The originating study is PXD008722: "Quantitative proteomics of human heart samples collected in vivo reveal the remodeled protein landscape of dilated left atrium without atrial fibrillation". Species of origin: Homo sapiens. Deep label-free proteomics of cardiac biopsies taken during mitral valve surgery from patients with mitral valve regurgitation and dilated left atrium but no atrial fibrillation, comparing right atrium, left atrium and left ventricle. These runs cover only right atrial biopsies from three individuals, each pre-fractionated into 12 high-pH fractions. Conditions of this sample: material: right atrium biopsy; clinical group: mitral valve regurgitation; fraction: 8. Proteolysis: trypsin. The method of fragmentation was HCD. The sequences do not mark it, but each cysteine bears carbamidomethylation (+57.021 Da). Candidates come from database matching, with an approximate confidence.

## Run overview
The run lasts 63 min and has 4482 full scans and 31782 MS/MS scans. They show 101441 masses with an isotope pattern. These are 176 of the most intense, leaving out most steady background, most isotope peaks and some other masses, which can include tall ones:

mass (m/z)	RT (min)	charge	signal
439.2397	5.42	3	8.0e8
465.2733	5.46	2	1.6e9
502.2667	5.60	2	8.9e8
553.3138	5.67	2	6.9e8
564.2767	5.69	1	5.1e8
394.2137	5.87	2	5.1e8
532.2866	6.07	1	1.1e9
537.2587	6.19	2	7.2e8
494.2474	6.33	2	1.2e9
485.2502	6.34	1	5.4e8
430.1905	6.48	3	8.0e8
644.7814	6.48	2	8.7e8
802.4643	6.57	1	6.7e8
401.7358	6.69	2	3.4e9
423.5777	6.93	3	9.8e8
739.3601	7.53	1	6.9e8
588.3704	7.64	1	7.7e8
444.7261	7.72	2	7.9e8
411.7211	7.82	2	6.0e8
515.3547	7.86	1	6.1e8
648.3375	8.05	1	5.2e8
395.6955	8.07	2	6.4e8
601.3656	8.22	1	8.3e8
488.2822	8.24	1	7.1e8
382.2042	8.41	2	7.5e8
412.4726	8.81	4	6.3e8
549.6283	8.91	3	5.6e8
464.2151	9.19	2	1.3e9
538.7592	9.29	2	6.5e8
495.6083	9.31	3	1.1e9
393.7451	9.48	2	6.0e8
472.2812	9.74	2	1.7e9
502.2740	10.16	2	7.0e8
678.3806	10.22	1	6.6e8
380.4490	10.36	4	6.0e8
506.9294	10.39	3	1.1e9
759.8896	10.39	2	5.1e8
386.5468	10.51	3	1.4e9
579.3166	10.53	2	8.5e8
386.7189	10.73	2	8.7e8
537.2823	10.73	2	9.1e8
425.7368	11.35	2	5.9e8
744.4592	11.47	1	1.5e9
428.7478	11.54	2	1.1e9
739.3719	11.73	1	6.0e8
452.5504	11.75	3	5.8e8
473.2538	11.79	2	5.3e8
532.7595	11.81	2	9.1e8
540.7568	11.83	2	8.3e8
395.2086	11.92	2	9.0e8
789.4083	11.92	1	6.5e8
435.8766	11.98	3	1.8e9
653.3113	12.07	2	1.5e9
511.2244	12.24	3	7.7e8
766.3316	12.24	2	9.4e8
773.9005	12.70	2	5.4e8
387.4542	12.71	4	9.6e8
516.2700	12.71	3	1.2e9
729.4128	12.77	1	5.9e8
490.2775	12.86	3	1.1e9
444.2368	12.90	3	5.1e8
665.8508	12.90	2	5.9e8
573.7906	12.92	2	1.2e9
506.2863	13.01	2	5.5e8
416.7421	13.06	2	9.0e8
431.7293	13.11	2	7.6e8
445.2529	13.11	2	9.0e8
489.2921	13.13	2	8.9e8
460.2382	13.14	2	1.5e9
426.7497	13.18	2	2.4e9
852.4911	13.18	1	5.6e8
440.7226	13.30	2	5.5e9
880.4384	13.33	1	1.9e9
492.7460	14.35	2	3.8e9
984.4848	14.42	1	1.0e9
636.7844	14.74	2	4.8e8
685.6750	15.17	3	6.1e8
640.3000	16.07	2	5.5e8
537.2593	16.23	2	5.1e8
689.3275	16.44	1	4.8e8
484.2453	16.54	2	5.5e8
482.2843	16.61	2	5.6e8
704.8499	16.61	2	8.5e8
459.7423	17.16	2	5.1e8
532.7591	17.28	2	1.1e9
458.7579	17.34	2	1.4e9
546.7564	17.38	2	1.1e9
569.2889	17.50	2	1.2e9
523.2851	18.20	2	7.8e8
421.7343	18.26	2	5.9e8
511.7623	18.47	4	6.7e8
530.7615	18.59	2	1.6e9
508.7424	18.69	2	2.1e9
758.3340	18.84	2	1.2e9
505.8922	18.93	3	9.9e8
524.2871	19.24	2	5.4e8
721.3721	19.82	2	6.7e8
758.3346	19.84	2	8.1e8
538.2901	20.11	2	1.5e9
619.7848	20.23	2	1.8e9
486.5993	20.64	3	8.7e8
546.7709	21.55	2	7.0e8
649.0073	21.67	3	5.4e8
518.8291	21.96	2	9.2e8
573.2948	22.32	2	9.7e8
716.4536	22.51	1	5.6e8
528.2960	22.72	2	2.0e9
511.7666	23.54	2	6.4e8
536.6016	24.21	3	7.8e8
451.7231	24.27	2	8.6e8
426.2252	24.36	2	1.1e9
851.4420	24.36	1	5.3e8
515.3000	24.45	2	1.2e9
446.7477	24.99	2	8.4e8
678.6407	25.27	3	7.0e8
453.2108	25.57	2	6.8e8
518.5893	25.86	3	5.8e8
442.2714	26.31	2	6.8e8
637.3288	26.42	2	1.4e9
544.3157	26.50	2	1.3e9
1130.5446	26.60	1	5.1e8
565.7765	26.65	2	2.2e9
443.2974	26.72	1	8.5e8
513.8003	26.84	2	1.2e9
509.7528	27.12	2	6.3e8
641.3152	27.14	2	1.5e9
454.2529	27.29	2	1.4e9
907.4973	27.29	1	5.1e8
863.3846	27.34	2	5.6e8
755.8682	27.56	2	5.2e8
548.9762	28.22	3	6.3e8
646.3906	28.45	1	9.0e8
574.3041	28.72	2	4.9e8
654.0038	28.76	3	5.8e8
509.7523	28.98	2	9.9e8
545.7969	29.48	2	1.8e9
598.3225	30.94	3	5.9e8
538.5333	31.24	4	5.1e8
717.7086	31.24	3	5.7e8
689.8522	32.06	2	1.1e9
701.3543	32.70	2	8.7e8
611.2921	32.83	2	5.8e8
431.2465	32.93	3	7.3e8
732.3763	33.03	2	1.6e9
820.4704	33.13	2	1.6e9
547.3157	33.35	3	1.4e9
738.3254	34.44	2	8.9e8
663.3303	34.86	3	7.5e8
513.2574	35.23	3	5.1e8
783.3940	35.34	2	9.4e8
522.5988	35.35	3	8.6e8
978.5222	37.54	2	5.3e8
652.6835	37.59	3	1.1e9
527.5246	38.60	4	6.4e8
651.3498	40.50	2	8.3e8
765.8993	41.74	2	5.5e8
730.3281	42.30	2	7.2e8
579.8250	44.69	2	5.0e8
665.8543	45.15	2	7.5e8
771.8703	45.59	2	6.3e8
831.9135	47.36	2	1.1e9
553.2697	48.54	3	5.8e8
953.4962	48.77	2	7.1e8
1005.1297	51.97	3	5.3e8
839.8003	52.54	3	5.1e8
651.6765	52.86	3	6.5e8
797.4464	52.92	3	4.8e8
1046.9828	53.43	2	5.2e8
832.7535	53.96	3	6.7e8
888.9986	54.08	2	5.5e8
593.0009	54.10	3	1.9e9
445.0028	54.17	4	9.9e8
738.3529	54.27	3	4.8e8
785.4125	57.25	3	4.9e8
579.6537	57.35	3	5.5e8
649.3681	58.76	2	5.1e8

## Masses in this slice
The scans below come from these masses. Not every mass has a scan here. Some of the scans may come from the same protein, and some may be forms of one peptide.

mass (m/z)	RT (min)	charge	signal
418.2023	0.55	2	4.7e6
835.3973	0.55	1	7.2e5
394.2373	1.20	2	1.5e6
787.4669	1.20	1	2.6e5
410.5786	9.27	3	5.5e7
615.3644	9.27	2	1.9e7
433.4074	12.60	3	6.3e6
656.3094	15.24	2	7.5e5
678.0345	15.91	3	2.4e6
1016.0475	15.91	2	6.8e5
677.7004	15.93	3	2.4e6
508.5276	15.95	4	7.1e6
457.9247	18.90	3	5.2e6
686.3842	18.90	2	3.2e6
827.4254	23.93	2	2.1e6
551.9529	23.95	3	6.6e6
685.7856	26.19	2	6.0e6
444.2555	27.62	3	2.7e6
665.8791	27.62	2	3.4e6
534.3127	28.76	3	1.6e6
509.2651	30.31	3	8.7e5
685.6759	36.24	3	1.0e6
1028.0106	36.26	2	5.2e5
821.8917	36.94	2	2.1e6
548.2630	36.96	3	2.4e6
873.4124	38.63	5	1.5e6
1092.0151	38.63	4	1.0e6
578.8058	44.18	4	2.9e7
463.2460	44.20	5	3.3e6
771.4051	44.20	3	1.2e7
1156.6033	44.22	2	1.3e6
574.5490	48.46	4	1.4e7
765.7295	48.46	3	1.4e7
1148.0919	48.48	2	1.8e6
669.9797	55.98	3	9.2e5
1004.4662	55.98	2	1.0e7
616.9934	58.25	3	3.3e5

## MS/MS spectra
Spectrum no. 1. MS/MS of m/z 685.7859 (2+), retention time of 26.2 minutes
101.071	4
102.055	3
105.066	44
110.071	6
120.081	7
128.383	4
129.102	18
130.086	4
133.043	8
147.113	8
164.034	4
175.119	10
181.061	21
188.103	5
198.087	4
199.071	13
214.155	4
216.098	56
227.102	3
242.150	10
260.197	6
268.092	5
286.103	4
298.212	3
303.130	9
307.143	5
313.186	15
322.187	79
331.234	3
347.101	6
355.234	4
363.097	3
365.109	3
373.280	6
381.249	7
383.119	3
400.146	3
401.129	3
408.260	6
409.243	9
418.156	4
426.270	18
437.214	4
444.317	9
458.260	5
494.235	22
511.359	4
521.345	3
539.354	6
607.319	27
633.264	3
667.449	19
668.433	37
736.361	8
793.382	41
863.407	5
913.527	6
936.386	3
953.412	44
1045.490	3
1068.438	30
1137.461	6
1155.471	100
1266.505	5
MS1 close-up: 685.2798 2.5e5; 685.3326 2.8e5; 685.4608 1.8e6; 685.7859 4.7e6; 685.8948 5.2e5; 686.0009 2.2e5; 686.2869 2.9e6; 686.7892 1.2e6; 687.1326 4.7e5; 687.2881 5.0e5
Matched peaks:
175.12	y1 +R
322.19	y2 +F
437.21	y3 +D
494.24	y4 +G
607.32	y5 +L
736.36	y6 +E
793.38	y7 +G
953.41	y8 +C
1068.44	y9 +D
1155.47	y10 +S
216.10	b2 +SQ
303.13	b3 +S
418.16	b4 +D
936.39	y8-NH3
1137.46	y10-H2O
1266.51	y11-NH3
633.26	y11-H2O^2
198.09	b2-H2O
199.07	b2-NH3
286.10	b3-NH3
400.15	b4-H2O
401.13	b4-NH3
188.10	a2
347.10	int CGE
363.10	int SDC
101.07	immonium Q
102.06	immonium E
120.08	immonium F
133.04	immonium C(cam)
Best match: SQSDCGELGDFR
Confidence: confident
From: CapZ-interacting protein (RCSD1, Q6JBY9)

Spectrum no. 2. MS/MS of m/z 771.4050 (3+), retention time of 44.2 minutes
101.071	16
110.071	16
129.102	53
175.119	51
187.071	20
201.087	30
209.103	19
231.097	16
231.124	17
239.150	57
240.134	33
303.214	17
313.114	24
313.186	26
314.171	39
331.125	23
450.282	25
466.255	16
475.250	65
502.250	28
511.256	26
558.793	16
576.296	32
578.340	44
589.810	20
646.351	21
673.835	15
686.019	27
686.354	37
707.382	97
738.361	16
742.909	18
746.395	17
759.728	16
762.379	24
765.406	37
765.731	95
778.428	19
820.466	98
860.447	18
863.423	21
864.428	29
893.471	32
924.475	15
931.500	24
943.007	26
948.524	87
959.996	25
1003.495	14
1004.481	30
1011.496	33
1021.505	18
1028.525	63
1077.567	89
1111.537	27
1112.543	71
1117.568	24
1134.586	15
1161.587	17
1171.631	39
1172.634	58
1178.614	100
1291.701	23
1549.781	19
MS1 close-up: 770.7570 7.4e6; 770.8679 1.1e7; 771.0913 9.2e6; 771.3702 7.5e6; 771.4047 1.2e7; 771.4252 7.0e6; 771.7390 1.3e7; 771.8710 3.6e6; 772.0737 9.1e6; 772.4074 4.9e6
Matched peaks:
175.12	y1 +R
303.21	y2 +K
450.28	y3 +F
578.34	y4 +Q
707.38	y5 +E
820.47	y6 +L
948.52	y7 +Q
1077.57	y8 +E
1178.61	y9 +T
589.81	y9^2
1291.70	y10 +L
646.35	y10^2
1549.78	y12 +EE
860.45	y14^2 +AV
924.48	y15^2 +Q
960.00	y16^2 +A
1028.53	y17^2 +H
686.02	y17^3
1021.51	b9
511.26	b9^2
1134.59	b10 +L
931.50	y7-NH3
466.26	y7-NH3^2
1161.59	y9-NH3
239.15	b2-H2O
240.13	b2-NH3
746.40	b7-NH3
1003.50	b9-H2O
1004.48	b9-NH3
502.25	b9-H2O^2
1117.57	b10-NH3
558.79	b10-H2O^2
673.84	b12-H2O^2
738.36	b13-NH3^2
101.07	a1
765.41	precursor-H2O^3
765.73	precursor-NH3^3
209.10	int HA
231.10	int TE
110.07	immonium H
686.35	y17^3 13C
Best match: QKHAQAVEELTEQLEQFKR
Confidence: confident
From: Myosin-11 (MYH11, P35749)
Likely co-fragmented peptide: DASGVTFTWTPSSGK (2+), giving b2 187.07, b4 331.13, y5 475.25, y6 576.30, y7 762.38, y8 863.42, y10 1111.54

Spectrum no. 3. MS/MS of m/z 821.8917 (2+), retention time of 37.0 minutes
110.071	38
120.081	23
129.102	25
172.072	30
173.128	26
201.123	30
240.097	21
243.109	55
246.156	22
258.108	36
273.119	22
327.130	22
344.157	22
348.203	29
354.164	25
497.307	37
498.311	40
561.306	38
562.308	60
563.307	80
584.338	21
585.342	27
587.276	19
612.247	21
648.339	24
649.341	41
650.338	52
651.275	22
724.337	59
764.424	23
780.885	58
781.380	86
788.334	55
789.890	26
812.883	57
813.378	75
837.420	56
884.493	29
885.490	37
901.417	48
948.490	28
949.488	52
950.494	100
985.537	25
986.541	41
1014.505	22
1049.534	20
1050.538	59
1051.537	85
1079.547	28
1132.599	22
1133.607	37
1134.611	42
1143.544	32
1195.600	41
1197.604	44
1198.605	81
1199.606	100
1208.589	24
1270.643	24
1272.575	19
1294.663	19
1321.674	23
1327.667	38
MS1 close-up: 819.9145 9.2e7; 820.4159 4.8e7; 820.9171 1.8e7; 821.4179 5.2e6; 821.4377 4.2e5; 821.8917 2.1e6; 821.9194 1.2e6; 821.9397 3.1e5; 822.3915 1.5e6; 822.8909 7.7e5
Matched peaks:
246.16	y2 +AR
651.28	y5 +EM[Oxidation]E
788.33	y6 +H
901.42	y7 +L
1014.51	y8 +I
1143.54	y9 +E
1272.58	y10 +E
258.11	b2 +QE
587.28	y5-CH4SO
724.34	y6-CH4SO
837.42	y7-CH4SO
1079.55	y9-CH4SO
1208.59	y10-CH4SO
1321.67	y11-CH4SO
240.10	b2-H2O
354.16	b3-NH3
612.25	b5-NH3
789.89	precursor-CH4SO^2
812.88	precursor-H2O^2
813.38	precursor-NH3^2
110.07	immonium H
Best match: QELEEILHEM[Oxidation]EAR
Confidence: confident
From: Myosin-11 (MYH11, P35749)

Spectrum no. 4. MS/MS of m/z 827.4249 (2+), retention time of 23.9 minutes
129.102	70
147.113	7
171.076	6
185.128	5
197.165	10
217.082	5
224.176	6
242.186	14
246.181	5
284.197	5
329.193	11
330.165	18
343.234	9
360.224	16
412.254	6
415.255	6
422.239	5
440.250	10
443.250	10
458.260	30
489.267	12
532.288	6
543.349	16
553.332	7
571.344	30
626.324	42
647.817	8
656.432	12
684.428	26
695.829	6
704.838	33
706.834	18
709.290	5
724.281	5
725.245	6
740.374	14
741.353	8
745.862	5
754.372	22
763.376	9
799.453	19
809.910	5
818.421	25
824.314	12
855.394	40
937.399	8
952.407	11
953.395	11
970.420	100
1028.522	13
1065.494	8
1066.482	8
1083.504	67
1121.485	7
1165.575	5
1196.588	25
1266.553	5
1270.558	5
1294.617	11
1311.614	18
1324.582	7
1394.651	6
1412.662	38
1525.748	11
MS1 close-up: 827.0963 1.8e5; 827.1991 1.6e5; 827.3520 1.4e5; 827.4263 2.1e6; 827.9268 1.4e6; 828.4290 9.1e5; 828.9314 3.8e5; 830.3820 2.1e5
Matched peaks:
147.11	y1 +K
246.18	y2 +V
360.22	y3 +N
489.27	y4 +E
626.32	y5 +H
741.35	y6 +D
855.39	y7 +N
970.42	y8 +N[Deamidated]
1083.50	y9 +I
1196.59	y10 +I
1311.61	y11 +D
1412.66	y12 +T
706.83	y12^2
1525.75	y13 +L
763.38	y13^2
242.19	b2 +KL
343.23	b3 +T
458.26	b4 +D
571.34	b5 +I
684.43	b6 +I
799.45	b7 +N[Deamidated]
1028.52	b9 +ND
1165.58	b10 +H
1294.62	b11 +E
647.82	b11^2
704.84	b12^2 +N
754.37	b13^2 +V
129.10	y1-H2O
952.41	y8-H2O
953.40	y8-NH3
1065.49	y9-H2O
1066.48	y9-NH3
1394.65	y12-H2O
224.18	b2-H2O
440.25	b4-H2O
553.33	b5-H2O
695.83	b12-H2O^2
745.86	b13-NH3^2
543.35	a5
656.43	a6
818.42	precursor-H2O^2
217.08	int TD
330.17	int LTD
443.25	int LTDI
Best match: KLTDIIN[Deamidated]NDHENVK
Confidence: confident
From: Glycerol-3-phosphate dehydrogenase 1-like protein (GPD1L, Q8N335)

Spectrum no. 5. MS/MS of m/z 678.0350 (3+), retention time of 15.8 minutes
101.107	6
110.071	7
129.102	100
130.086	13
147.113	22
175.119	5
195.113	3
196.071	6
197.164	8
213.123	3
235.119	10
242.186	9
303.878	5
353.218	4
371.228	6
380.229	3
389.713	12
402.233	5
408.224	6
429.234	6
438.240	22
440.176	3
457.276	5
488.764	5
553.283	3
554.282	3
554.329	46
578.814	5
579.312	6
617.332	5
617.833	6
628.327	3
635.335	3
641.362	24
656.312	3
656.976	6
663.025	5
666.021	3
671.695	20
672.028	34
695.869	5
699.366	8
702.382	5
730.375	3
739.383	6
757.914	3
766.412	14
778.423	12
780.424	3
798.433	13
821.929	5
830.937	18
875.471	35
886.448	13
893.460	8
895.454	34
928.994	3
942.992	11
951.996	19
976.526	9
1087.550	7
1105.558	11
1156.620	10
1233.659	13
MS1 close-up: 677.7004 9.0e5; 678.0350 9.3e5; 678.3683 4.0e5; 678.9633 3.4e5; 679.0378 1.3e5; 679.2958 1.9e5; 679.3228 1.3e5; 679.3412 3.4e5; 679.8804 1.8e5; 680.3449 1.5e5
Matched peaks:
147.11	y1 +K
457.28	y5
554.33	y6 +P
641.36	y7 +S
778.42	y8 +H
389.71	y8^2
875.47	y9 +P
438.24	y9^2
976.53	y10 +T
488.76	y10^2
1105.56	y11 +E
553.28	y11^2
1233.66	y12 +K
617.33	y12^2
702.38	y14^2 +AV
766.41	y16^2 +GA
830.94	y17^2 +E
895.45	y18^2 +E
952.00	y19^2 +L
242.19	b2 +KL
371.23	b3 +E
628.33	b6 +EGA
699.37	b7 +A
798.43	b8 +V
1156.62	b11 +KET
578.81	b11^2
695.87	b13^2 +PH
739.38	b14^2 +S
893.46	b18^2
942.99	b19^2 +V
129.10	y1-H2O
130.09	y1-NH3
429.23	y9-H2O^2
1087.55	y11-H2O
821.93	y17-H2O^2
886.45	y18-H2O^2
353.22	b3-H2O
780.42	b8-H2O
730.38	b14-H2O^2
101.11	a1
671.70	precursor-H2O^3
672.03	precursor-NH3^3
195.11	int PP
235.12	int PH
408.22	int PPGGV
110.07	immonium H
579.31	b11^2 13C
617.83	y12^2 13C
Best match: KLEEGAAVKETPHSPPGGVK selected as M+1
Confidence: confident
From: CapZ-interacting protein (RCSD1, Q6JBY9)

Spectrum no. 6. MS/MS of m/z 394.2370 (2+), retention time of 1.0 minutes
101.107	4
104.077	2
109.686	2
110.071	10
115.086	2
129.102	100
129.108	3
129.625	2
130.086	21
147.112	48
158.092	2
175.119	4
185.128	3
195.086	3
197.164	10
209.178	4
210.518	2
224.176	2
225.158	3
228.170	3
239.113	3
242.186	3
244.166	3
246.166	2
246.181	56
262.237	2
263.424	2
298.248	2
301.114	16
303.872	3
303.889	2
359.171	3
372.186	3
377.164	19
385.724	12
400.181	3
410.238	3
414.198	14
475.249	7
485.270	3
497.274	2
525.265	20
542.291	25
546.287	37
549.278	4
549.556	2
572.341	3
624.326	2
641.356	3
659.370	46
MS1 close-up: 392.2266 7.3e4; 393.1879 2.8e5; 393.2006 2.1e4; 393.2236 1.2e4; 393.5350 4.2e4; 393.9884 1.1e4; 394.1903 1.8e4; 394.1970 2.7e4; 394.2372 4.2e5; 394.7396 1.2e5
Matched peaks:
147.11	y1 +K
246.18	y2 +V
475.25	y4 +ND
546.29	y5 +A
659.37	y6 +L
242.19	b2 +KL
542.29	b5 +AND
641.36	b6 +V
129.10	y1-H2O
130.09	y1-NH3
228.17	y2-H2O
224.18	b2-H2O
225.16	b2-NH3
410.24	b4-NH3
525.27	b5-NH3
101.11	a1
385.72	precursor-NH3^2
185.13	int LA
301.11	int AND
400.18	int ANDV
414.20	int LAND
Best match: KLANDVK
Confidence: confident
From: Laminin subunit alpha-2 (LAMA2, P24043)

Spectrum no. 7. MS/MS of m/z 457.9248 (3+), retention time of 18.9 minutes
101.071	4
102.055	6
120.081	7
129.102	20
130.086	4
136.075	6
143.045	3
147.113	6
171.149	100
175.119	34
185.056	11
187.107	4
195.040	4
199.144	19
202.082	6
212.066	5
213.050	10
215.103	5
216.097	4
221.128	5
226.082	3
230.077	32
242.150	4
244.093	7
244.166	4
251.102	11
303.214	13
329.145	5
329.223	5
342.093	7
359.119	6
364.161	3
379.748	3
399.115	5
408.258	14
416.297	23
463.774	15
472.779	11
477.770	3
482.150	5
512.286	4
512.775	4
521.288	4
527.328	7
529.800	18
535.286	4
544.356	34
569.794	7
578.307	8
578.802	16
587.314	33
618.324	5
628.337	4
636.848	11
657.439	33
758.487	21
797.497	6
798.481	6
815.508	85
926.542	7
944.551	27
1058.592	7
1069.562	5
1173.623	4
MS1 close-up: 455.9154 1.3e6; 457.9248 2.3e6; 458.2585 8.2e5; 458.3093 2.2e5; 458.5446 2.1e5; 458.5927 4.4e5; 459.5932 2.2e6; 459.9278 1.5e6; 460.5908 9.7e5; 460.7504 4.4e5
Matched peaks:
175.12	y1 +R
303.21	y2 +K
416.30	y3 +L
544.36	y4 +Q
657.44	y5 +L
329.22	y5^2
758.49	y6 +T
379.75	y6^2
815.51	y7 +G
408.26	y7^2
944.55	y8 +E
472.78	y8^2
1058.59	y9 +N
529.80	y9^2
1173.62	y10 +D
587.31	y10^2
636.85	y11^2 +V
199.14	b2 +VV
527.33	y4-NH3
797.50	y7-H2O
798.48	y7-NH3
926.54	y8-H2O
463.77	y8-H2O^2
521.29	y9-NH3^2
578.31	y10-H2O^2
578.80	y10-NH3^2
628.34	y11-NH3^2
171.15	a2
187.11	int VD-CO
202.08	int DN-CO
215.10	int VD
216.10	int NE-CO
226.08	int NE-H2O
230.08	int DN
242.15	int LQ
244.09	int NE
329.15	int VDN
359.12	int DNE
101.07	immonium Q
102.06	immonium E
Best match: VVDNEGTLQLKR
Confidence: confident
From: WD repeat-containing protein 13 (WDR13, Q9H1Z4)

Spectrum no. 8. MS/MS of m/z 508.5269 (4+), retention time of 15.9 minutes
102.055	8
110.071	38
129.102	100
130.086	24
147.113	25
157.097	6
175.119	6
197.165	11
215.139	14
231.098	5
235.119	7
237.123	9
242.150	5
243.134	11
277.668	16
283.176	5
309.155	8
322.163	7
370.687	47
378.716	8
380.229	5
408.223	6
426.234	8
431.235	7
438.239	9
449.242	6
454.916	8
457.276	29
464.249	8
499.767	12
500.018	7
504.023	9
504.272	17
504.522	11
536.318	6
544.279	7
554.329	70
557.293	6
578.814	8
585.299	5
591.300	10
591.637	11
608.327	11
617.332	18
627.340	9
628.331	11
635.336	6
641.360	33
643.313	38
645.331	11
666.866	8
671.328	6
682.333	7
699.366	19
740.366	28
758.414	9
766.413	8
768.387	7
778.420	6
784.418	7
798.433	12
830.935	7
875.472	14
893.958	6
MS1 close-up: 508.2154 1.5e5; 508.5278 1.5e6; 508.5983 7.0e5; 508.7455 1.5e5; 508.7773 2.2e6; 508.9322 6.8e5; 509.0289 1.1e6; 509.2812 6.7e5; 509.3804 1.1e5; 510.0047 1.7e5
Matched peaks:
147.11	y1 +K
457.28	y5
554.33	y6 +P
277.67	y6^2
641.36	y7 +S
778.42	y8 +H
875.47	y9 +P
438.24	y9^2
617.33	y12^2 +KET
666.87	y13^2 +V
766.41	y16^2 +GAA
830.94	y17^2 +E
557.29	b5
628.33	b6 +A
699.37	b7 +A
798.43	b8 +V
578.81	b11^2 +KET
627.34	b12^2 +P
464.25	b13^3 +H
129.10	y1-H2O
130.09	y1-NH3
544.28	y11-H2O^2
608.33	y12-H2O^2
682.33	b7-NH3
504.02	precursor-H2O^4
504.27	precursor-NH3^4
157.10	int GV
215.14	int LE-CO
231.10	int ET
235.12	int PH
242.15	int AAV
243.13	int LE
309.16	int PPGG
408.22	int PPGGV
102.06	immonium E
110.07	immonium H
504.52	precursor-NH3^4 13C
Best match: KLEEGAAVKETPHSPPGGVK
Confidence: confident
From: CapZ-interacting protein (RCSD1, Q6JBY9)

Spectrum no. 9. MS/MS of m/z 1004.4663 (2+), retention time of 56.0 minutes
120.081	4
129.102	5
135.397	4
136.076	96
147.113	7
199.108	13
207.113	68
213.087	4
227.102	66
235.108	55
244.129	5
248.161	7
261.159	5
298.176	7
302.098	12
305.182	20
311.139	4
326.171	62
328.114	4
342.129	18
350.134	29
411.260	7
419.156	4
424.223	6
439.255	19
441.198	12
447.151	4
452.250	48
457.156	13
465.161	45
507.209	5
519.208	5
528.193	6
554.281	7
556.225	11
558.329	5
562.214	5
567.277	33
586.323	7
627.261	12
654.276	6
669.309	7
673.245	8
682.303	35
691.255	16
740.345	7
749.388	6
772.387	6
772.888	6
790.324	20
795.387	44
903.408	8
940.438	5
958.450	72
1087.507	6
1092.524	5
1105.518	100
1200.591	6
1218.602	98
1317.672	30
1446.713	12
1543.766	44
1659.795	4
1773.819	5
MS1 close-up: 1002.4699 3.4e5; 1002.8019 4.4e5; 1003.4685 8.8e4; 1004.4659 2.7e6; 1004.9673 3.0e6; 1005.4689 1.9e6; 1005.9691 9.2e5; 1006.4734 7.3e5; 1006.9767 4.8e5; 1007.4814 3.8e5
Matched peaks:
147.11	y1 +K
248.16	y2 +T
305.18	y3 +G
452.25	y4 +F
567.28	y5 +D
682.30	y6 +D
795.39	y7 +L
958.45	y8 +Y
1105.52	y9 +F
1218.60	y10 +L
1317.67	y11 +V
1446.71	y12 +E
1543.77	y13 +P
772.39	y13^2
1773.82	y15 +DD
235.11	b2 +YA
350.13	b3 +D
465.16	b4 +D
562.21	b5 +P
691.26	b6 +E
790.32	b7 +V
903.41	b8 +L
129.10	y1-H2O
940.44	y8-H2O
1087.51	y9-H2O
1200.59	y10-H2O
447.15	b4-H2O
673.25	b6-H2O
207.11	a2
199.11	int PE-CO
213.09	int DP
227.10	int PE
261.16	int LF
302.10	int ADD
311.14	int FY
326.17	int PEV
328.11	int DDP
342.13	int DPE
424.22	int LFY
439.26	int PEVL
441.20	int DPEV
457.16	int DDPE
507.21	int YLDD
586.32	int PEVLF
749.39	int PEVLFY
120.08	immonium F
136.08	immonium Y
772.89	y13^2 13C
Best match: YADDPEVLFYLDDFGTK
Confidence: confident
From: Collagen alpha-6(VI) chain (COL6A6, A6NMZ7)

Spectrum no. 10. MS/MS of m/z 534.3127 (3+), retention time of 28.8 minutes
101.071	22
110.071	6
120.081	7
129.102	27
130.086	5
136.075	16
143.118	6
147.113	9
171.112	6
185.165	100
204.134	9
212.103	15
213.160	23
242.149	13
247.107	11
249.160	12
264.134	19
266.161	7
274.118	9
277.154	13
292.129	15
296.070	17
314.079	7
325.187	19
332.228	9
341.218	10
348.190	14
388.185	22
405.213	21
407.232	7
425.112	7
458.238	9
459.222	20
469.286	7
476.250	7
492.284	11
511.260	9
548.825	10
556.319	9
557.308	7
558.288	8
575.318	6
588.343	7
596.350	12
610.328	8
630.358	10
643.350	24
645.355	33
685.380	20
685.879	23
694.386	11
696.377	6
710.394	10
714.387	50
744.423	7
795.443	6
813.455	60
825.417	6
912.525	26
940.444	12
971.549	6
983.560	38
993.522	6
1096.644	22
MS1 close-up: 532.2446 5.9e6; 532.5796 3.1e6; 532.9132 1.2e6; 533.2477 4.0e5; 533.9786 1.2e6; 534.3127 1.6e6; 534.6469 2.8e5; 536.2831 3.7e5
Matched peaks:
147.11	y1 +K
204.13	y2 +G
332.23	y3 +K
469.29	y4 +H
556.32	y5 +S
643.35	y6 +S
714.39	y7 +A
813.46	y8 +V
407.23	y8^2
912.53	y9 +V
983.56	y10 +A
492.28	y10^2
1096.64	y11 +L
548.83	y11^2
630.36	y12^2 +Y
694.39	y13^2 +Q
213.16	b2 +VI
341.22	b3 +Q
129.10	y1-H2O
130.09	y1-NH3
696.38	y7-H2O
795.44	y8-H2O
685.38	y13-H2O^2
685.88	y13-NH3^2
185.17	a2
143.12	int AV-CO
171.11	int AV
242.15	int IQ
249.16	int YL-CO
264.13	int QY-CO
266.16	int HK
277.15	int YL
292.13	int QY
348.19	int YLA
405.21	int IQY
476.25	int QYLA
101.07	immonium Q
110.07	immonium H
136.08	immonium Y
Best match: VIQYLAVVASSHKGK selected as M+1
Confidence: confident
From: Myosin-11 (MYH11, P35749)

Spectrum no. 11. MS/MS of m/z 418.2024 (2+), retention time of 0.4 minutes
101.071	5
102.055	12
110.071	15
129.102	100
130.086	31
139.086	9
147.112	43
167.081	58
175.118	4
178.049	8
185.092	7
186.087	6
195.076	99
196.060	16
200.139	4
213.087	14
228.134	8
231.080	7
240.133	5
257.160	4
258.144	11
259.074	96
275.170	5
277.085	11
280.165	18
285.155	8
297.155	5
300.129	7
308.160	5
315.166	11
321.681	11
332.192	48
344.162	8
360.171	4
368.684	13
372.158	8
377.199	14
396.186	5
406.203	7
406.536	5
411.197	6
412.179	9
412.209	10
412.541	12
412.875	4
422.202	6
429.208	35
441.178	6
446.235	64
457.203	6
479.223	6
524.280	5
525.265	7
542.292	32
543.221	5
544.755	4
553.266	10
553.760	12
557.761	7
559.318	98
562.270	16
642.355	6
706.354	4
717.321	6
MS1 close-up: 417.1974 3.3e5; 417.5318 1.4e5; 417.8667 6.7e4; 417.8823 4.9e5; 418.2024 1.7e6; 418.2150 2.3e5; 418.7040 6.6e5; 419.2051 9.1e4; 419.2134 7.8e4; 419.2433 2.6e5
Matched peaks:
147.11	y1 +K
275.17	y2 +Q
332.19	y3 +G
446.24	y4 +N
559.32	y5 +L
280.17	y5^2
706.35	y6 +M[Oxidation]
277.09	b2 +EM[Oxidation]
129.10	y1-H2O
130.09	y1-NH3
257.16	y2-H2O
258.14	y2-NH3
315.17	y3-NH3
429.21	y4-NH3
542.29	y5-NH3
642.36	y6-CH4SO
213.09	b2-CH4SO
259.07	b2-H2O
372.16	b3-H2O
543.22	b5-H2O
102.06	a1
186.09	int GQ
200.14	int LN-CO
228.13	int LN
285.16	int LNG
300.13	int NGQ
101.07	immonium Q
Best match: EM[Oxidation]LNGQK
Confidence: confident
From: Glycerol-3-phosphate dehydrogenase 1-like protein (GPD1L, Q8N335)

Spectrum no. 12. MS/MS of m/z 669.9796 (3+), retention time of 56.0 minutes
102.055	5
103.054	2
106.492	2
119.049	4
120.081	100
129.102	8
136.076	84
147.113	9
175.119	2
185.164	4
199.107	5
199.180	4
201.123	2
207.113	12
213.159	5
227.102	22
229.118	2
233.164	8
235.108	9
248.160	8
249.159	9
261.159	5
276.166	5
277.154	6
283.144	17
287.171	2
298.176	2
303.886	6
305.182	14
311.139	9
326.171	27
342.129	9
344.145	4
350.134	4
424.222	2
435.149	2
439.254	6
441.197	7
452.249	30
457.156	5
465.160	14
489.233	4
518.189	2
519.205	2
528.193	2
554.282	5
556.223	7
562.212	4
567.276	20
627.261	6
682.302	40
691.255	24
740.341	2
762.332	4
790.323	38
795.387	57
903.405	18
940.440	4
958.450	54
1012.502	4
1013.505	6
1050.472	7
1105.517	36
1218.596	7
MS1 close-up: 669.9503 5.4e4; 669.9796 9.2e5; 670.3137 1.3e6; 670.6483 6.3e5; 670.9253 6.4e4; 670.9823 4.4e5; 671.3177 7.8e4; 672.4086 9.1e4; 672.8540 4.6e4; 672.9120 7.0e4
Same neutral mass as scan 9, at another charge and at about the same time. Shared peaks include that scan's y3, y4, y5, y6, y7, y8, y9 and y10.
Matched peaks:
147.11	y1 +K
248.16	y2 +T
305.18	y3 +G
452.25	y4 +F
567.28	y5 +D
682.30	y6 +D
795.39	y7 +L
958.45	y8 +Y
1105.52	y9 +F
1218.60	y10 +L
235.11	b2 +YA
350.13	b3 +D
465.16	b4 +D
562.21	b5 +P
691.26	b6 +E
790.32	b7 +V
903.41	b8 +L
1050.47	b9 +F
129.10	y1-H2O
287.17	y3-H2O
940.44	y8-H2O
207.11	a2
762.33	a7
185.16	int VL-CO
199.11	int PE-CO
201.12	int EV-CO
213.16	int VL
227.10	int PE
229.12	int EV
233.16	int LF-CO
249.16	int YL-CO
261.16	int LF
277.15	int YL
283.14	int FY-CO
311.14	int FY
326.17	int PEV
342.13	int DPE
344.15	int LDD
424.22	int LFY
435.15	int DDFG
439.25	int PEVL
441.20	int DPEV
457.16	int DDPE
102.06	immonium E
120.08	immonium F
136.08	immonium Y
Best match: YADDPEVLFYLDDFGTK
Confidence: confident
From: Collagen alpha-6(VI) chain (COL6A6, A6NMZ7)

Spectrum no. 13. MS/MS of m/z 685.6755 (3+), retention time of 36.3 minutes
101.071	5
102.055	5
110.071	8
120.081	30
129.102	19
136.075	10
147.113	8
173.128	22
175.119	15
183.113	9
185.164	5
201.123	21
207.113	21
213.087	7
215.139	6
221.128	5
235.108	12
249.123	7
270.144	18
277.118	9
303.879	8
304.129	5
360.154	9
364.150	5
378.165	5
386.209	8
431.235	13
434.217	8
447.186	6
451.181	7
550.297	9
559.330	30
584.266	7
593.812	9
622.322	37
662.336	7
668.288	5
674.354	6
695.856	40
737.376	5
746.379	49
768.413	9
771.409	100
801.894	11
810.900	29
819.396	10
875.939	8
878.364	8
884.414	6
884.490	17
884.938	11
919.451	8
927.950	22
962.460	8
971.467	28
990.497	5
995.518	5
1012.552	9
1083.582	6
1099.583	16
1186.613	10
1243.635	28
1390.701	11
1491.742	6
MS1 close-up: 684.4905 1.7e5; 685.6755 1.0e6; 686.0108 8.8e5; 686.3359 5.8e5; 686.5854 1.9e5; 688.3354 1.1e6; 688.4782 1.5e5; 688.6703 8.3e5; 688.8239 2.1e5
Matched peaks:
175.12	y1 +R
431.24	y4 +GAQ
559.33	y5 +K
674.35	y6 +D
771.41	y7 +P
386.21	y7^2
884.49	y8 +L
1012.55	y9 +Q
1099.58	y10 +S
550.30	y10^2
1186.61	y11 +S
593.81	y11^2
1243.64	y12 +G
622.32	y12^2
1390.70	y13 +F
695.86	y13^2
1491.74	y14 +T
746.38	y14^2
810.90	y15^2 +E
927.95	y17^2 +SF
971.47	y18^2 +S
201.12	b2 +IS
995.52	y9-NH3
737.38	y14-H2O^2
801.89	y15-H2O^2
962.46	y18-H2O^2
183.11	b2-H2O
270.14	b3-H2O
173.13	a2
207.11	int SF-CO
213.09	int PD
221.13	int TF-CO
235.11	int SF
249.12	int TF
277.12	int FE
360.15	int GSSQ
364.15	int SFE
378.17	int FET
451.18	int SSFE
101.07	immonium Q
102.06	immonium E
120.08	immonium F
Best match: ISSFETFGSSQLPDKGAQR
Confidence: confident
From: Pro-interleukin-16 (IL16, Q14005)

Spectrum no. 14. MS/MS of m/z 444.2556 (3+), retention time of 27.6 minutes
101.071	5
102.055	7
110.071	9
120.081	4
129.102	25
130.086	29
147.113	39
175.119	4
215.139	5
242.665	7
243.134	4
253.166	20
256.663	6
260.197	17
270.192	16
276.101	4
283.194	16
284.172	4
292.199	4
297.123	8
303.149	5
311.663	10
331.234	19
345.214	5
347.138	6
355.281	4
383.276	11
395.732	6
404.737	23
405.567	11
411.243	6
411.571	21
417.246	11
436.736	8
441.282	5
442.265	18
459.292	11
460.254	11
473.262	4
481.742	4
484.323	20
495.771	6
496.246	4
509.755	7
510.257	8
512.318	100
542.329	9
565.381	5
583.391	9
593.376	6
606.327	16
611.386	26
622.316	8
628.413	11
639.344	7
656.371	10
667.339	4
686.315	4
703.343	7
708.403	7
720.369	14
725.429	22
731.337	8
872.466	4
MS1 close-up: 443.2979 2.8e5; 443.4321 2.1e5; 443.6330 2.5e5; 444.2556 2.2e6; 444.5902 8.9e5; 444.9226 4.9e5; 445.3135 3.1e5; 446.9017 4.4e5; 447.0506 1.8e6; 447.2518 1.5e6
Matched peaks:
147.11	y1 +K
260.20	y2 +L
331.23	y3 +A
459.29	y4 +Q
606.33	y5 +M[Oxidation]
720.37	y6 +N
270.19	b2 +LR
383.28	b3 +L
512.32	b4 +E
256.66	b4^2
611.39	b5 +V
725.43	b6 +N
872.47	b7 +M[Oxidation]
436.74	b7^2
129.10	y1-H2O
130.09	y1-NH3
441.28	y4-H2O
442.27	y4-NH3
542.33	y5-CH4SO
656.37	y6-CH4SO
703.34	y6-NH3
253.17	b2-NH3
593.38	b5-H2O
708.40	b6-NH3
355.28	a3
484.32	a4
583.39	a5
215.14	int LE-CO
243.13	int LE
276.10	int M[Oxidation]Q
347.14	int M[Oxidation]QA
101.07	immonium Q
102.06	immonium E
Best match: LRLEVNM[Oxidation]QALK
Confidence: confident
From: Myosin-11 (MYH11, P35749)

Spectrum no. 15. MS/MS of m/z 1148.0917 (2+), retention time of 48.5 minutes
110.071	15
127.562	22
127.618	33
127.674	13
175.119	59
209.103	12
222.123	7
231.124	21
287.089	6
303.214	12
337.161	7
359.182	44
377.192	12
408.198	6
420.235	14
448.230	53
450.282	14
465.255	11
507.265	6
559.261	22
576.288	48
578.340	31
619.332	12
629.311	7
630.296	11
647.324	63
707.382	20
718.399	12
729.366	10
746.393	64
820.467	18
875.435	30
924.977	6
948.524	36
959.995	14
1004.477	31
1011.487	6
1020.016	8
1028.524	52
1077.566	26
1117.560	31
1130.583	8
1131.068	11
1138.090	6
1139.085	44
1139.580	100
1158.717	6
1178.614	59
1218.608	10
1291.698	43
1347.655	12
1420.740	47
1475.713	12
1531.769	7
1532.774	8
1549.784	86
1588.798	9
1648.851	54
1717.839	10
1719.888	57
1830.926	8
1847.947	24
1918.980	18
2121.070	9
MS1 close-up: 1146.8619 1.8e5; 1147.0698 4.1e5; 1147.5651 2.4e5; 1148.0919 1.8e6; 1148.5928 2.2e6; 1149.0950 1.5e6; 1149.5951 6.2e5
Against scan 2, the neutral mass is about 17.02 Da lighter. Shared peaks include scan 2's y6, y7, y8, y9, y10, y12, y16^2 and y17^2. Moved by the same mass: scan 2's b9 to 1004.48, b10 to 1117.56.
Matched peaks:
175.12	y1 +R
303.21	y2 +K
450.28	y3 +F
578.34	y4 +Q
707.38	y5 +E
820.47	y6 +L
948.52	y7 +Q
1077.57	y8 +E
1178.61	y9 +T
1291.70	y10 +L
1420.74	y11 +E
1549.78	y12 +E
1648.85	y13 +V
1719.89	y14 +A
1847.95	y15 +Q
1918.98	y16 +A
960.00	y16^2
1028.52	y17^2 +H
377.19	b3 +[Gln->pyro-Glu]-QKH
448.23	b4 +A
576.29	b5 +Q
647.32	b6 +A
746.39	b7 +V
875.44	b8 +E
1004.48	b9 +E
1117.56	b10 +L
1218.61	b11 +T
1347.66	b12 +E
1475.71	b13 +Q
1588.80	b14 +L
1717.84	b15 +E
2121.07	b18 +QFK
1531.77	y12-H2O
1830.93	y15-NH3
1020.02	y17-NH3^2
222.12	b2-H2O
359.18	b3-H2O
559.26	b5-NH3
629.31	b6-H2O
630.30	b6-NH3
729.37	b7-NH3
420.24	a4
619.33	a6
718.40	a7
1139.09	precursor-H2O^2
1139.58	precursor-NH3^2
209.10	int HA
337.16	int HAQ
408.20	int HAQA
465.26	int KHAQ
110.07	immonium H
1532.77	y12-H2O 13C
Best match: [Gln->pyro-Glu]-QKHAQAVEELTEQLEQFKR
Confidence: confident
From: Myosin-11 (MYH11, P35749)

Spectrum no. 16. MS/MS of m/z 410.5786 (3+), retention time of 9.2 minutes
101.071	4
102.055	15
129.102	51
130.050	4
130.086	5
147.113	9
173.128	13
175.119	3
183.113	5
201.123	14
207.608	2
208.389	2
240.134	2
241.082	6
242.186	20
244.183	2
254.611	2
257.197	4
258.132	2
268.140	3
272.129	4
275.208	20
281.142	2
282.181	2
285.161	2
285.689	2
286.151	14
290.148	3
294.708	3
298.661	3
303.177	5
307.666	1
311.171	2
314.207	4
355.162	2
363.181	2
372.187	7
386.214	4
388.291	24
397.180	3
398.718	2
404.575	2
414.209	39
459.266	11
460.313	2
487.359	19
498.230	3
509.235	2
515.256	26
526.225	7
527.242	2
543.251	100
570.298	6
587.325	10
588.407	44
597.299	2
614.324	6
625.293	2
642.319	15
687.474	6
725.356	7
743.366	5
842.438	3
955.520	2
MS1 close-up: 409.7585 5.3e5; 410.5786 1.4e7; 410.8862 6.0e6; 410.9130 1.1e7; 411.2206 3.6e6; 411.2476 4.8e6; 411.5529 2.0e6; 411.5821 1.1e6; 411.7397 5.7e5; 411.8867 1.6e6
Matched peaks:
147.11	y1 +K
275.21	y2 +K
388.29	y3 +L
487.36	y4 +V
244.18	y4^2
588.41	y5 +T
294.71	y5^2
687.47	y6 +V
286.15	b2 +RE
414.21	b3 +Q
207.61	b3^2
543.25	b4 +E
272.13	b4^2
642.32	b5 +V
743.37	b6 +T
372.19	b6^2
842.44	b7 +V
955.52	b8 +L
129.10	y1-H2O
130.09	y1-NH3
257.20	y2-H2O
268.14	b2-H2O
397.18	b3-NH3
526.23	b4-NH3
625.29	b5-NH3
725.36	b6-H2O
363.18	b6-H2O^2
386.21	a3
515.26	a4
614.32	a5
404.58	precursor-H2O^3
173.13	int VT-CO
183.11	int VT-H2O
201.12	int VT
242.19	int LK
314.21	int TVL
101.07	immonium Q
102.06	immonium E
Best match: REQEVTVLKK
Confidence: confident
From: Myosin-11 (MYH11, P35749)

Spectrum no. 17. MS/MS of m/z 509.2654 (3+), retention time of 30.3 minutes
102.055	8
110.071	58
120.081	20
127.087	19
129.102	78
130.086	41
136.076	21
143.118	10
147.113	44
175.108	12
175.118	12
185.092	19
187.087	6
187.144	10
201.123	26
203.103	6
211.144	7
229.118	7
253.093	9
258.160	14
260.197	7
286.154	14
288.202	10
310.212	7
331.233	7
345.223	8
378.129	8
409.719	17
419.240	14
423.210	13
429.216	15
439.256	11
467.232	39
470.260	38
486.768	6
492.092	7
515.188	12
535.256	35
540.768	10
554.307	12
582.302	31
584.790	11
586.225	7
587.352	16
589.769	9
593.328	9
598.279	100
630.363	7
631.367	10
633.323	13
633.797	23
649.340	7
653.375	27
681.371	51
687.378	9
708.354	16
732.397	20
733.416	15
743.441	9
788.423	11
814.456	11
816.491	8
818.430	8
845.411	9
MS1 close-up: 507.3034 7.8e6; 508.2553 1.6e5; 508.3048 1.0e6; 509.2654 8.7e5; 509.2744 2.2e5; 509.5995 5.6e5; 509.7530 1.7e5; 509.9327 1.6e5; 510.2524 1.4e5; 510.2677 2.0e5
Matched peaks:
147.11	y1 +K
260.20	y2 +L
331.23	y3 +A
593.33	y5 +FD
708.35	y6 +D
845.41	y7 +H
423.21	y7^2
419.24	b3 +RVY
582.30	b4 +Y
681.37	b5 +V
818.43	b6 +H
409.72	b6^2
467.23	b7^2 +D
540.77	b8^2 +F
598.28	b9^2 +D
633.80	b10^2 +A
129.10	y1-H2O
130.09	y1-NH3
120.08	b2-NH3^2
589.77	b9-NH3^2
554.31	a4
653.38	a5
253.09	int HD
378.13	int DFD
515.19	int HDFD
110.07	immonium H
136.08	immonium Y
Best match: RVYYVHDFDALK
Confidence: confident
From: Collagen alpha-6(VI) chain (COL6A6, A6NMZ7)

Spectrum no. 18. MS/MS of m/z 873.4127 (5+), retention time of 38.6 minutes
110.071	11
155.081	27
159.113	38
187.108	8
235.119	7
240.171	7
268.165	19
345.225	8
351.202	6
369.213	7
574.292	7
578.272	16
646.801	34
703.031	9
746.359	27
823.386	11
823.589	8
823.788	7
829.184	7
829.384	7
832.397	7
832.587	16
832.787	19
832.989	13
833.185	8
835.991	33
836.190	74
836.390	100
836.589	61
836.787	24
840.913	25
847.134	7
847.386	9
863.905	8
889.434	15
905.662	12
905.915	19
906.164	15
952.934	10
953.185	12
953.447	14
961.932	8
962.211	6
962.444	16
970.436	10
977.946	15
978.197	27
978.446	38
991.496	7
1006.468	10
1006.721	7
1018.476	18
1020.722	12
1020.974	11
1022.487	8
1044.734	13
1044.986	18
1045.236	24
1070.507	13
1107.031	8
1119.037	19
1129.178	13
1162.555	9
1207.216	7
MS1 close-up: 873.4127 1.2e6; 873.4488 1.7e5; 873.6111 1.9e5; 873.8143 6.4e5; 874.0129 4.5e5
Matched peaks:
345.23	y3 +VAR
574.29	y5 +ND
889.43	y8 +SLD
1018.48	y9 +E
578.27	y10^2 +H
646.80	y11^2 +H
953.45	y17^2
1070.51	y19^2 +PH
1119.04	y20^2 +P
746.36	y20^3
1162.56	y21^2 +S
835.99	y38^5
187.11	b2 +SV
829.38	b16^2
159.11	a2
110.07	immonium H
836.19	y38^5 13C
836.39	y38^5 13C2
836.59	y38^5 13C3
Best match: SVP[Oxidation]GITSTPHPMDHPSAFYSPPHNGLLTDHHESLDNDVAR selected as M+1
Confidence: tentative
Next best: SVPGITSTPHPM[Oxidation]DHPSAFYSPPHNGLLTDHHESLDNDVAR selected as M+1, tentative
The site of the modification is ambiguous.
From: PALM2-AKAP2 fusion protein (PALM2AKAP2, Q9Y2D5), if the peptide is right

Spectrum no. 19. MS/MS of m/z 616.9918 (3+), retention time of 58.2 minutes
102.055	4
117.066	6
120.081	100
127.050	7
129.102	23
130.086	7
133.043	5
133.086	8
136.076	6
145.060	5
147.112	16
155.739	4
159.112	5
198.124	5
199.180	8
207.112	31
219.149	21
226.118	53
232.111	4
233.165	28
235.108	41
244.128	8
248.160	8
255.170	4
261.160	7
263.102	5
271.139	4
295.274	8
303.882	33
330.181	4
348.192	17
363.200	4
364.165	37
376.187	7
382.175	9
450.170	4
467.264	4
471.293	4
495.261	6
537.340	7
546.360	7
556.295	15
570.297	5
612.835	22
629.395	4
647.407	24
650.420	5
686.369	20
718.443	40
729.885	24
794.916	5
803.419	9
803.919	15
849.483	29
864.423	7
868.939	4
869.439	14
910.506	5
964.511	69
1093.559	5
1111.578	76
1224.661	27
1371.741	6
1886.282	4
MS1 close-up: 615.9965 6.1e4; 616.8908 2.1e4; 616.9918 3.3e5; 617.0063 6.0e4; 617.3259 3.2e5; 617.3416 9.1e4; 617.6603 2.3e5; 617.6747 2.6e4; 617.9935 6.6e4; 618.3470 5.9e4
Matched peaks:
147.11	y1 +K
248.16	y2 +T
546.36	y5 +GKL
647.41	y6 +T
718.44	y7 +A
849.48	y8 +M
964.51	y9 +D
1111.58	y10 +F
556.30	y10^2
1224.66	y11 +L
612.84	y11^2
1371.74	y12 +F
686.37	y12^2
729.89	y13^2 +S
803.42	y14^2 +F
145.06	b2 +GS
244.13	b3 +V
129.10	y1-H2O
130.09	y1-NH3
629.40	y6-H2O
1093.56	y10-H2O
127.05	b2-H2O
226.12	b3-H2O
117.07	a2
207.11	int FS-CO
233.17	int FL-CO
235.11	int FS
261.16	int FL
263.10	int FD
330.18	int SFL-H2O
348.19	int SFL
364.17	int FSF-H2O
376.19	int LFD
382.18	int FSF
495.26	int FSFL
120.08	immonium F
803.92	y14^2 13C
Best match: GSVFSFLFDMATGKLTK
Confidence: confident
From: WD repeat-containing protein 13 (WDR13, Q9H1Z4)

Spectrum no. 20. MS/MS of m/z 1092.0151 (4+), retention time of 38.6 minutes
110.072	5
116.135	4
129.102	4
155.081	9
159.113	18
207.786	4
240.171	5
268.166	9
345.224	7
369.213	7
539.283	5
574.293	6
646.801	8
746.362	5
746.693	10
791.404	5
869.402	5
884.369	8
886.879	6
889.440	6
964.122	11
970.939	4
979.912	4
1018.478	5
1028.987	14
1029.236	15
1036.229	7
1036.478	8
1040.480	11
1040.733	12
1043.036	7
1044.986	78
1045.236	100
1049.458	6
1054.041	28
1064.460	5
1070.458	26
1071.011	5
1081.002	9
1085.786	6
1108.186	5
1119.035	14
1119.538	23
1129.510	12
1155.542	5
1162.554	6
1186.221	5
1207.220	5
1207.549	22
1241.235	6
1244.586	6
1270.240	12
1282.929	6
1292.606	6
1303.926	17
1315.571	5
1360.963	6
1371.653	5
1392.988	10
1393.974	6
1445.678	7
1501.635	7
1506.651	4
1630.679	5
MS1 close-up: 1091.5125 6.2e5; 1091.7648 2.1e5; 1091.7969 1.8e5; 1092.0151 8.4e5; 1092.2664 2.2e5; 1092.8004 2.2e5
Matched peaks:
345.22	y3 +VAR
574.29	y5 +ND
889.44	y8 +SLD
1018.48	y9 +E
1155.54	y10 +H
1292.61	y11 +H
646.80	y11^2
1119.04	y20^2
746.36	y20^3
1162.55	y21^2 +S
159.11	a2
110.07	immonium H
746.69	y20^3 13C
1119.54	y20^2 13C
Best match: SVP[Oxidation]GITSTPHPMDHPSAFYSPPHNGLLTDHHESLDNDVAR selected as M+3
Confidence: doubtful
Next best: SVPGITSTPHPM[Oxidation]DHPSAFYSPPHNGLLTDHHESLDNDVAR selected as M+3, doubtful
The site of the modification is ambiguous.
From: PALM2-AKAP2 fusion protein (PALM2AKAP2, Q9Y2D5), if the peptide is right

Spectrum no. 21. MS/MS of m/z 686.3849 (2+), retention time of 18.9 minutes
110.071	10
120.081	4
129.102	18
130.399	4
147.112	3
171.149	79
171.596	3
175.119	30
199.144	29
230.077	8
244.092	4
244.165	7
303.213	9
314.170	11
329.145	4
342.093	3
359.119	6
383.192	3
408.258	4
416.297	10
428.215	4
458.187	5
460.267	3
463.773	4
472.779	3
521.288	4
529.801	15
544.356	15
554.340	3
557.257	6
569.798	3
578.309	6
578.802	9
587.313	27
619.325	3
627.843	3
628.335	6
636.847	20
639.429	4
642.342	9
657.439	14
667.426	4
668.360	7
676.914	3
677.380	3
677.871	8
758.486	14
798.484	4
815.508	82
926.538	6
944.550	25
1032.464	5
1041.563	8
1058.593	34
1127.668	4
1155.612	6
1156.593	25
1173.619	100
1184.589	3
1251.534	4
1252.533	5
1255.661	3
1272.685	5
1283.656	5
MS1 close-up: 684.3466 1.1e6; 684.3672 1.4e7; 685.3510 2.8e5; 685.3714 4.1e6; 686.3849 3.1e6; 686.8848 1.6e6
The same neutral mass as scan 7, at another charge and at about the same time. Recurring here: that scan's y7^2, y8, y8^2, y9, y9^2, y10, y10^2 and y11^2.
Matched peaks:
175.12	y1 +R
303.21	y2 +K
416.30	y3 +L
544.36	y4 +Q
657.44	y5 +L
758.49	y6 +T
815.51	y7 +G
408.26	y7^2
944.55	y8 +E
472.78	y8^2
1058.59	y9 +N
529.80	y9^2
1173.62	y10 +D
587.31	y10^2
1272.69	y11 +V
636.85	y11^2
199.14	b2 +VV
314.17	b3 +D
428.22	b4 +N
557.26	b5 +E
798.48	y7-NH3
926.54	y8-H2O
463.77	y8-H2O^2
1041.56	y9-NH3
521.29	y9-NH3^2
1155.61	y10-H2O
1156.59	y10-NH3
578.31	y10-H2O^2
578.80	y10-NH3^2
1255.66	y11-NH3
627.84	y11-H2O^2
628.34	y11-NH3^2
171.15	a2
677.38	precursor-H2O^2
677.87	precursor-NH3^2
230.08	int DN
244.09	int NE
329.15	int VDN
359.12	int DNE
458.19	int VDNE
Best match: VVDNEGTLQLKR
Confidence: confident
From: WD repeat-containing protein 13 (WDR13, Q9H1Z4)

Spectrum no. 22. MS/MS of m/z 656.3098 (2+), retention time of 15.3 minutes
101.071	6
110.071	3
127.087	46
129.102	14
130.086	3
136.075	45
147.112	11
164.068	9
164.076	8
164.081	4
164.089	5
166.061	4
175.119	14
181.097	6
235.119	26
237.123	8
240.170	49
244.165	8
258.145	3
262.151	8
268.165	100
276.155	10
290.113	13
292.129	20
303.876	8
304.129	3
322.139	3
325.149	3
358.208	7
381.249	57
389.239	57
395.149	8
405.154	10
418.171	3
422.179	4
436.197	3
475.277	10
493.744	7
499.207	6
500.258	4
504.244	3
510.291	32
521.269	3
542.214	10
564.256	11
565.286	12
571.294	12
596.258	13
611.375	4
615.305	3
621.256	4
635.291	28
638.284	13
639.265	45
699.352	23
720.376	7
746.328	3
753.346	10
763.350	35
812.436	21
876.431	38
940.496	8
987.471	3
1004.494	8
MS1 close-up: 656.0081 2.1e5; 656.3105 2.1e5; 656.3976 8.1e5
Matched peaks:
175.12	y1 +R
436.20	y3 +M[Oxidation]N
564.26	y4 +Q
635.29	y5 +A
763.35	y6 +Q
1004.49	y8 +QL
500.26	y4-CH4SO
571.29	y5-CH4SO
699.35	y6-CH4SO
746.33	y6-NH3
812.44	y7-CH4SO
940.50	y8-CH4SO
987.47	y8-NH3
290.11	b3-H2O
418.17	b4-H2O
101.07	immonium Q
136.08	immonium Y
Best match: GSYQLQAQM[Oxidation]NR
Confidence: confident
From: WD repeat-containing protein 13 (WDR13, Q9H1Z4)

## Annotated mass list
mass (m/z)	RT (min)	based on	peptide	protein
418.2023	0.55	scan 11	EM[Oxidation]LNGQK	GPD1L
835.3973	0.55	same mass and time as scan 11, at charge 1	EM[Oxidation]LNGQK	GPD1L
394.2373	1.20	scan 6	KLANDVK	LAMA2
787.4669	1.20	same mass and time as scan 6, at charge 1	KLANDVK	LAMA2
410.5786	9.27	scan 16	REQEVTVLKK	MYH11
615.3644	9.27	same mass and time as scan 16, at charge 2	REQEVTVLKK	MYH11
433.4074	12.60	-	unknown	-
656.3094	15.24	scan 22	GSYQLQAQM[Oxidation]NR	WDR13
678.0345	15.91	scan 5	KLEEGAAVKETPHSPPGGVK selected as M+1	RCSD1
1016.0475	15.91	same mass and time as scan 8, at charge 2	KLEEGAAVKETPHSPPGGVK	RCSD1
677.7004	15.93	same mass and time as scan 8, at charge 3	KLEEGAAVKETPHSPPGGVK	RCSD1
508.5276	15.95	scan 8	KLEEGAAVKETPHSPPGGVK	RCSD1
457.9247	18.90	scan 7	VVDNEGTLQLKR	WDR13
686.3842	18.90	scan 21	VVDNEGTLQLKR	WDR13
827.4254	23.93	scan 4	KLTDIIN[Deamidated]NDHENVK	GPD1L
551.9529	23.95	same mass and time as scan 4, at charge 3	KLTDIIN[Deamidated]NDHENVK	GPD1L
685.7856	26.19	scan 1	SQSDCGELGDFR	RCSD1
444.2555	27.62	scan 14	LRLEVNM[Oxidation]QALK	MYH11
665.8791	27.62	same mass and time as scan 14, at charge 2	LRLEVNM[Oxidation]QALK	MYH11
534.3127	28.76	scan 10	VIQYLAVVASSHKGK selected as M+1	MYH11
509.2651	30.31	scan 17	RVYYVHDFDALK	COL6A6
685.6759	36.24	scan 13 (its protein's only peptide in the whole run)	ISSFETFGSSQLPDKGAQR	IL16 (rests on one peptide)
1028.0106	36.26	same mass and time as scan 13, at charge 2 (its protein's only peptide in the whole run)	ISSFETFGSSQLPDKGAQR	IL16 (rests on one peptide)
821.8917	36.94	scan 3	QELEEILHEM[Oxidation]EAR	MYH11
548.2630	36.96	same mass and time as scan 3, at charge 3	QELEEILHEM[Oxidation]EAR	MYH11
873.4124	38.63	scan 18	SVP[Oxidation]GITSTPHPMDHPSAFYSPPHNGLLTDHHESLDNDVAR selected as M+1 (only a guess)	PALM2AKAP2, if the peptide is right
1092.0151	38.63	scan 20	SVP[Oxidation]GITSTPHPMDHPSAFYSPPHNGLLTDHHESLDNDVAR selected as M+3 (only a guess)	PALM2AKAP2, if the peptide is right
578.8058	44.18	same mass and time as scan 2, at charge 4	QKHAQAVEELTEQLEQFKR	MYH11
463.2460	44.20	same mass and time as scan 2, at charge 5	QKHAQAVEELTEQLEQFKR	MYH11
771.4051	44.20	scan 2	QKHAQAVEELTEQLEQFKR	MYH11
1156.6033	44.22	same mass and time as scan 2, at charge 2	QKHAQAVEELTEQLEQFKR	MYH11
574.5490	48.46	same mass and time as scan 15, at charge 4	[Gln->pyro-Glu]-QKHAQAVEELTEQLEQFKR	MYH11
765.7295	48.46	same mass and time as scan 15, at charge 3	[Gln->pyro-Glu]-QKHAQAVEELTEQLEQFKR	MYH11
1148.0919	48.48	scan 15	[Gln->pyro-Glu]-QKHAQAVEELTEQLEQFKR	MYH11
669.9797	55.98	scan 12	YADDPEVLFYLDDFGTK	COL6A6
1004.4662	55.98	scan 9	YADDPEVLFYLDDFGTK	COL6A6
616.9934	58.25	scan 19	GSVFSFLFDMATGKLTK	WDR13

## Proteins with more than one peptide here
- Scans 1, 5 and 8: 2 peptides of CapZ-interacting protein (RCSD1, Q6JBY9). These scans cover residues 177-188 and 338-357 of its 416 residues.
- Scans 2, 3, 10, 14, 15 and 16: 5 peptides of Myosin-11 (MYH11, P35749). These scans cover residues 191-205, 918-930, 1172-1181, 1199-1217 and 1563-1573 of its 1972 residues.
- Scans 4 and 11: 2 peptides of Glycerol-3-phosphate dehydrogenase 1-like protein (GPD1L, Q8N335). These scans cover residues 51-64 and 292-298 of its 351 residues.
- Scans 7, 19, 21 and 22: 3 peptides of WD repeat-containing protein 13 (WDR13, Q9H1Z4). These scans cover residues 115-125, 326-342 and 386-397 of its 485 residues.
- Scans 9, 12 and 17: 2 peptides of Collagen alpha-6(VI) chain (COL6A6, A6NMZ7). These scans cover residues 589-600 and 853-869 of its 2263 residues.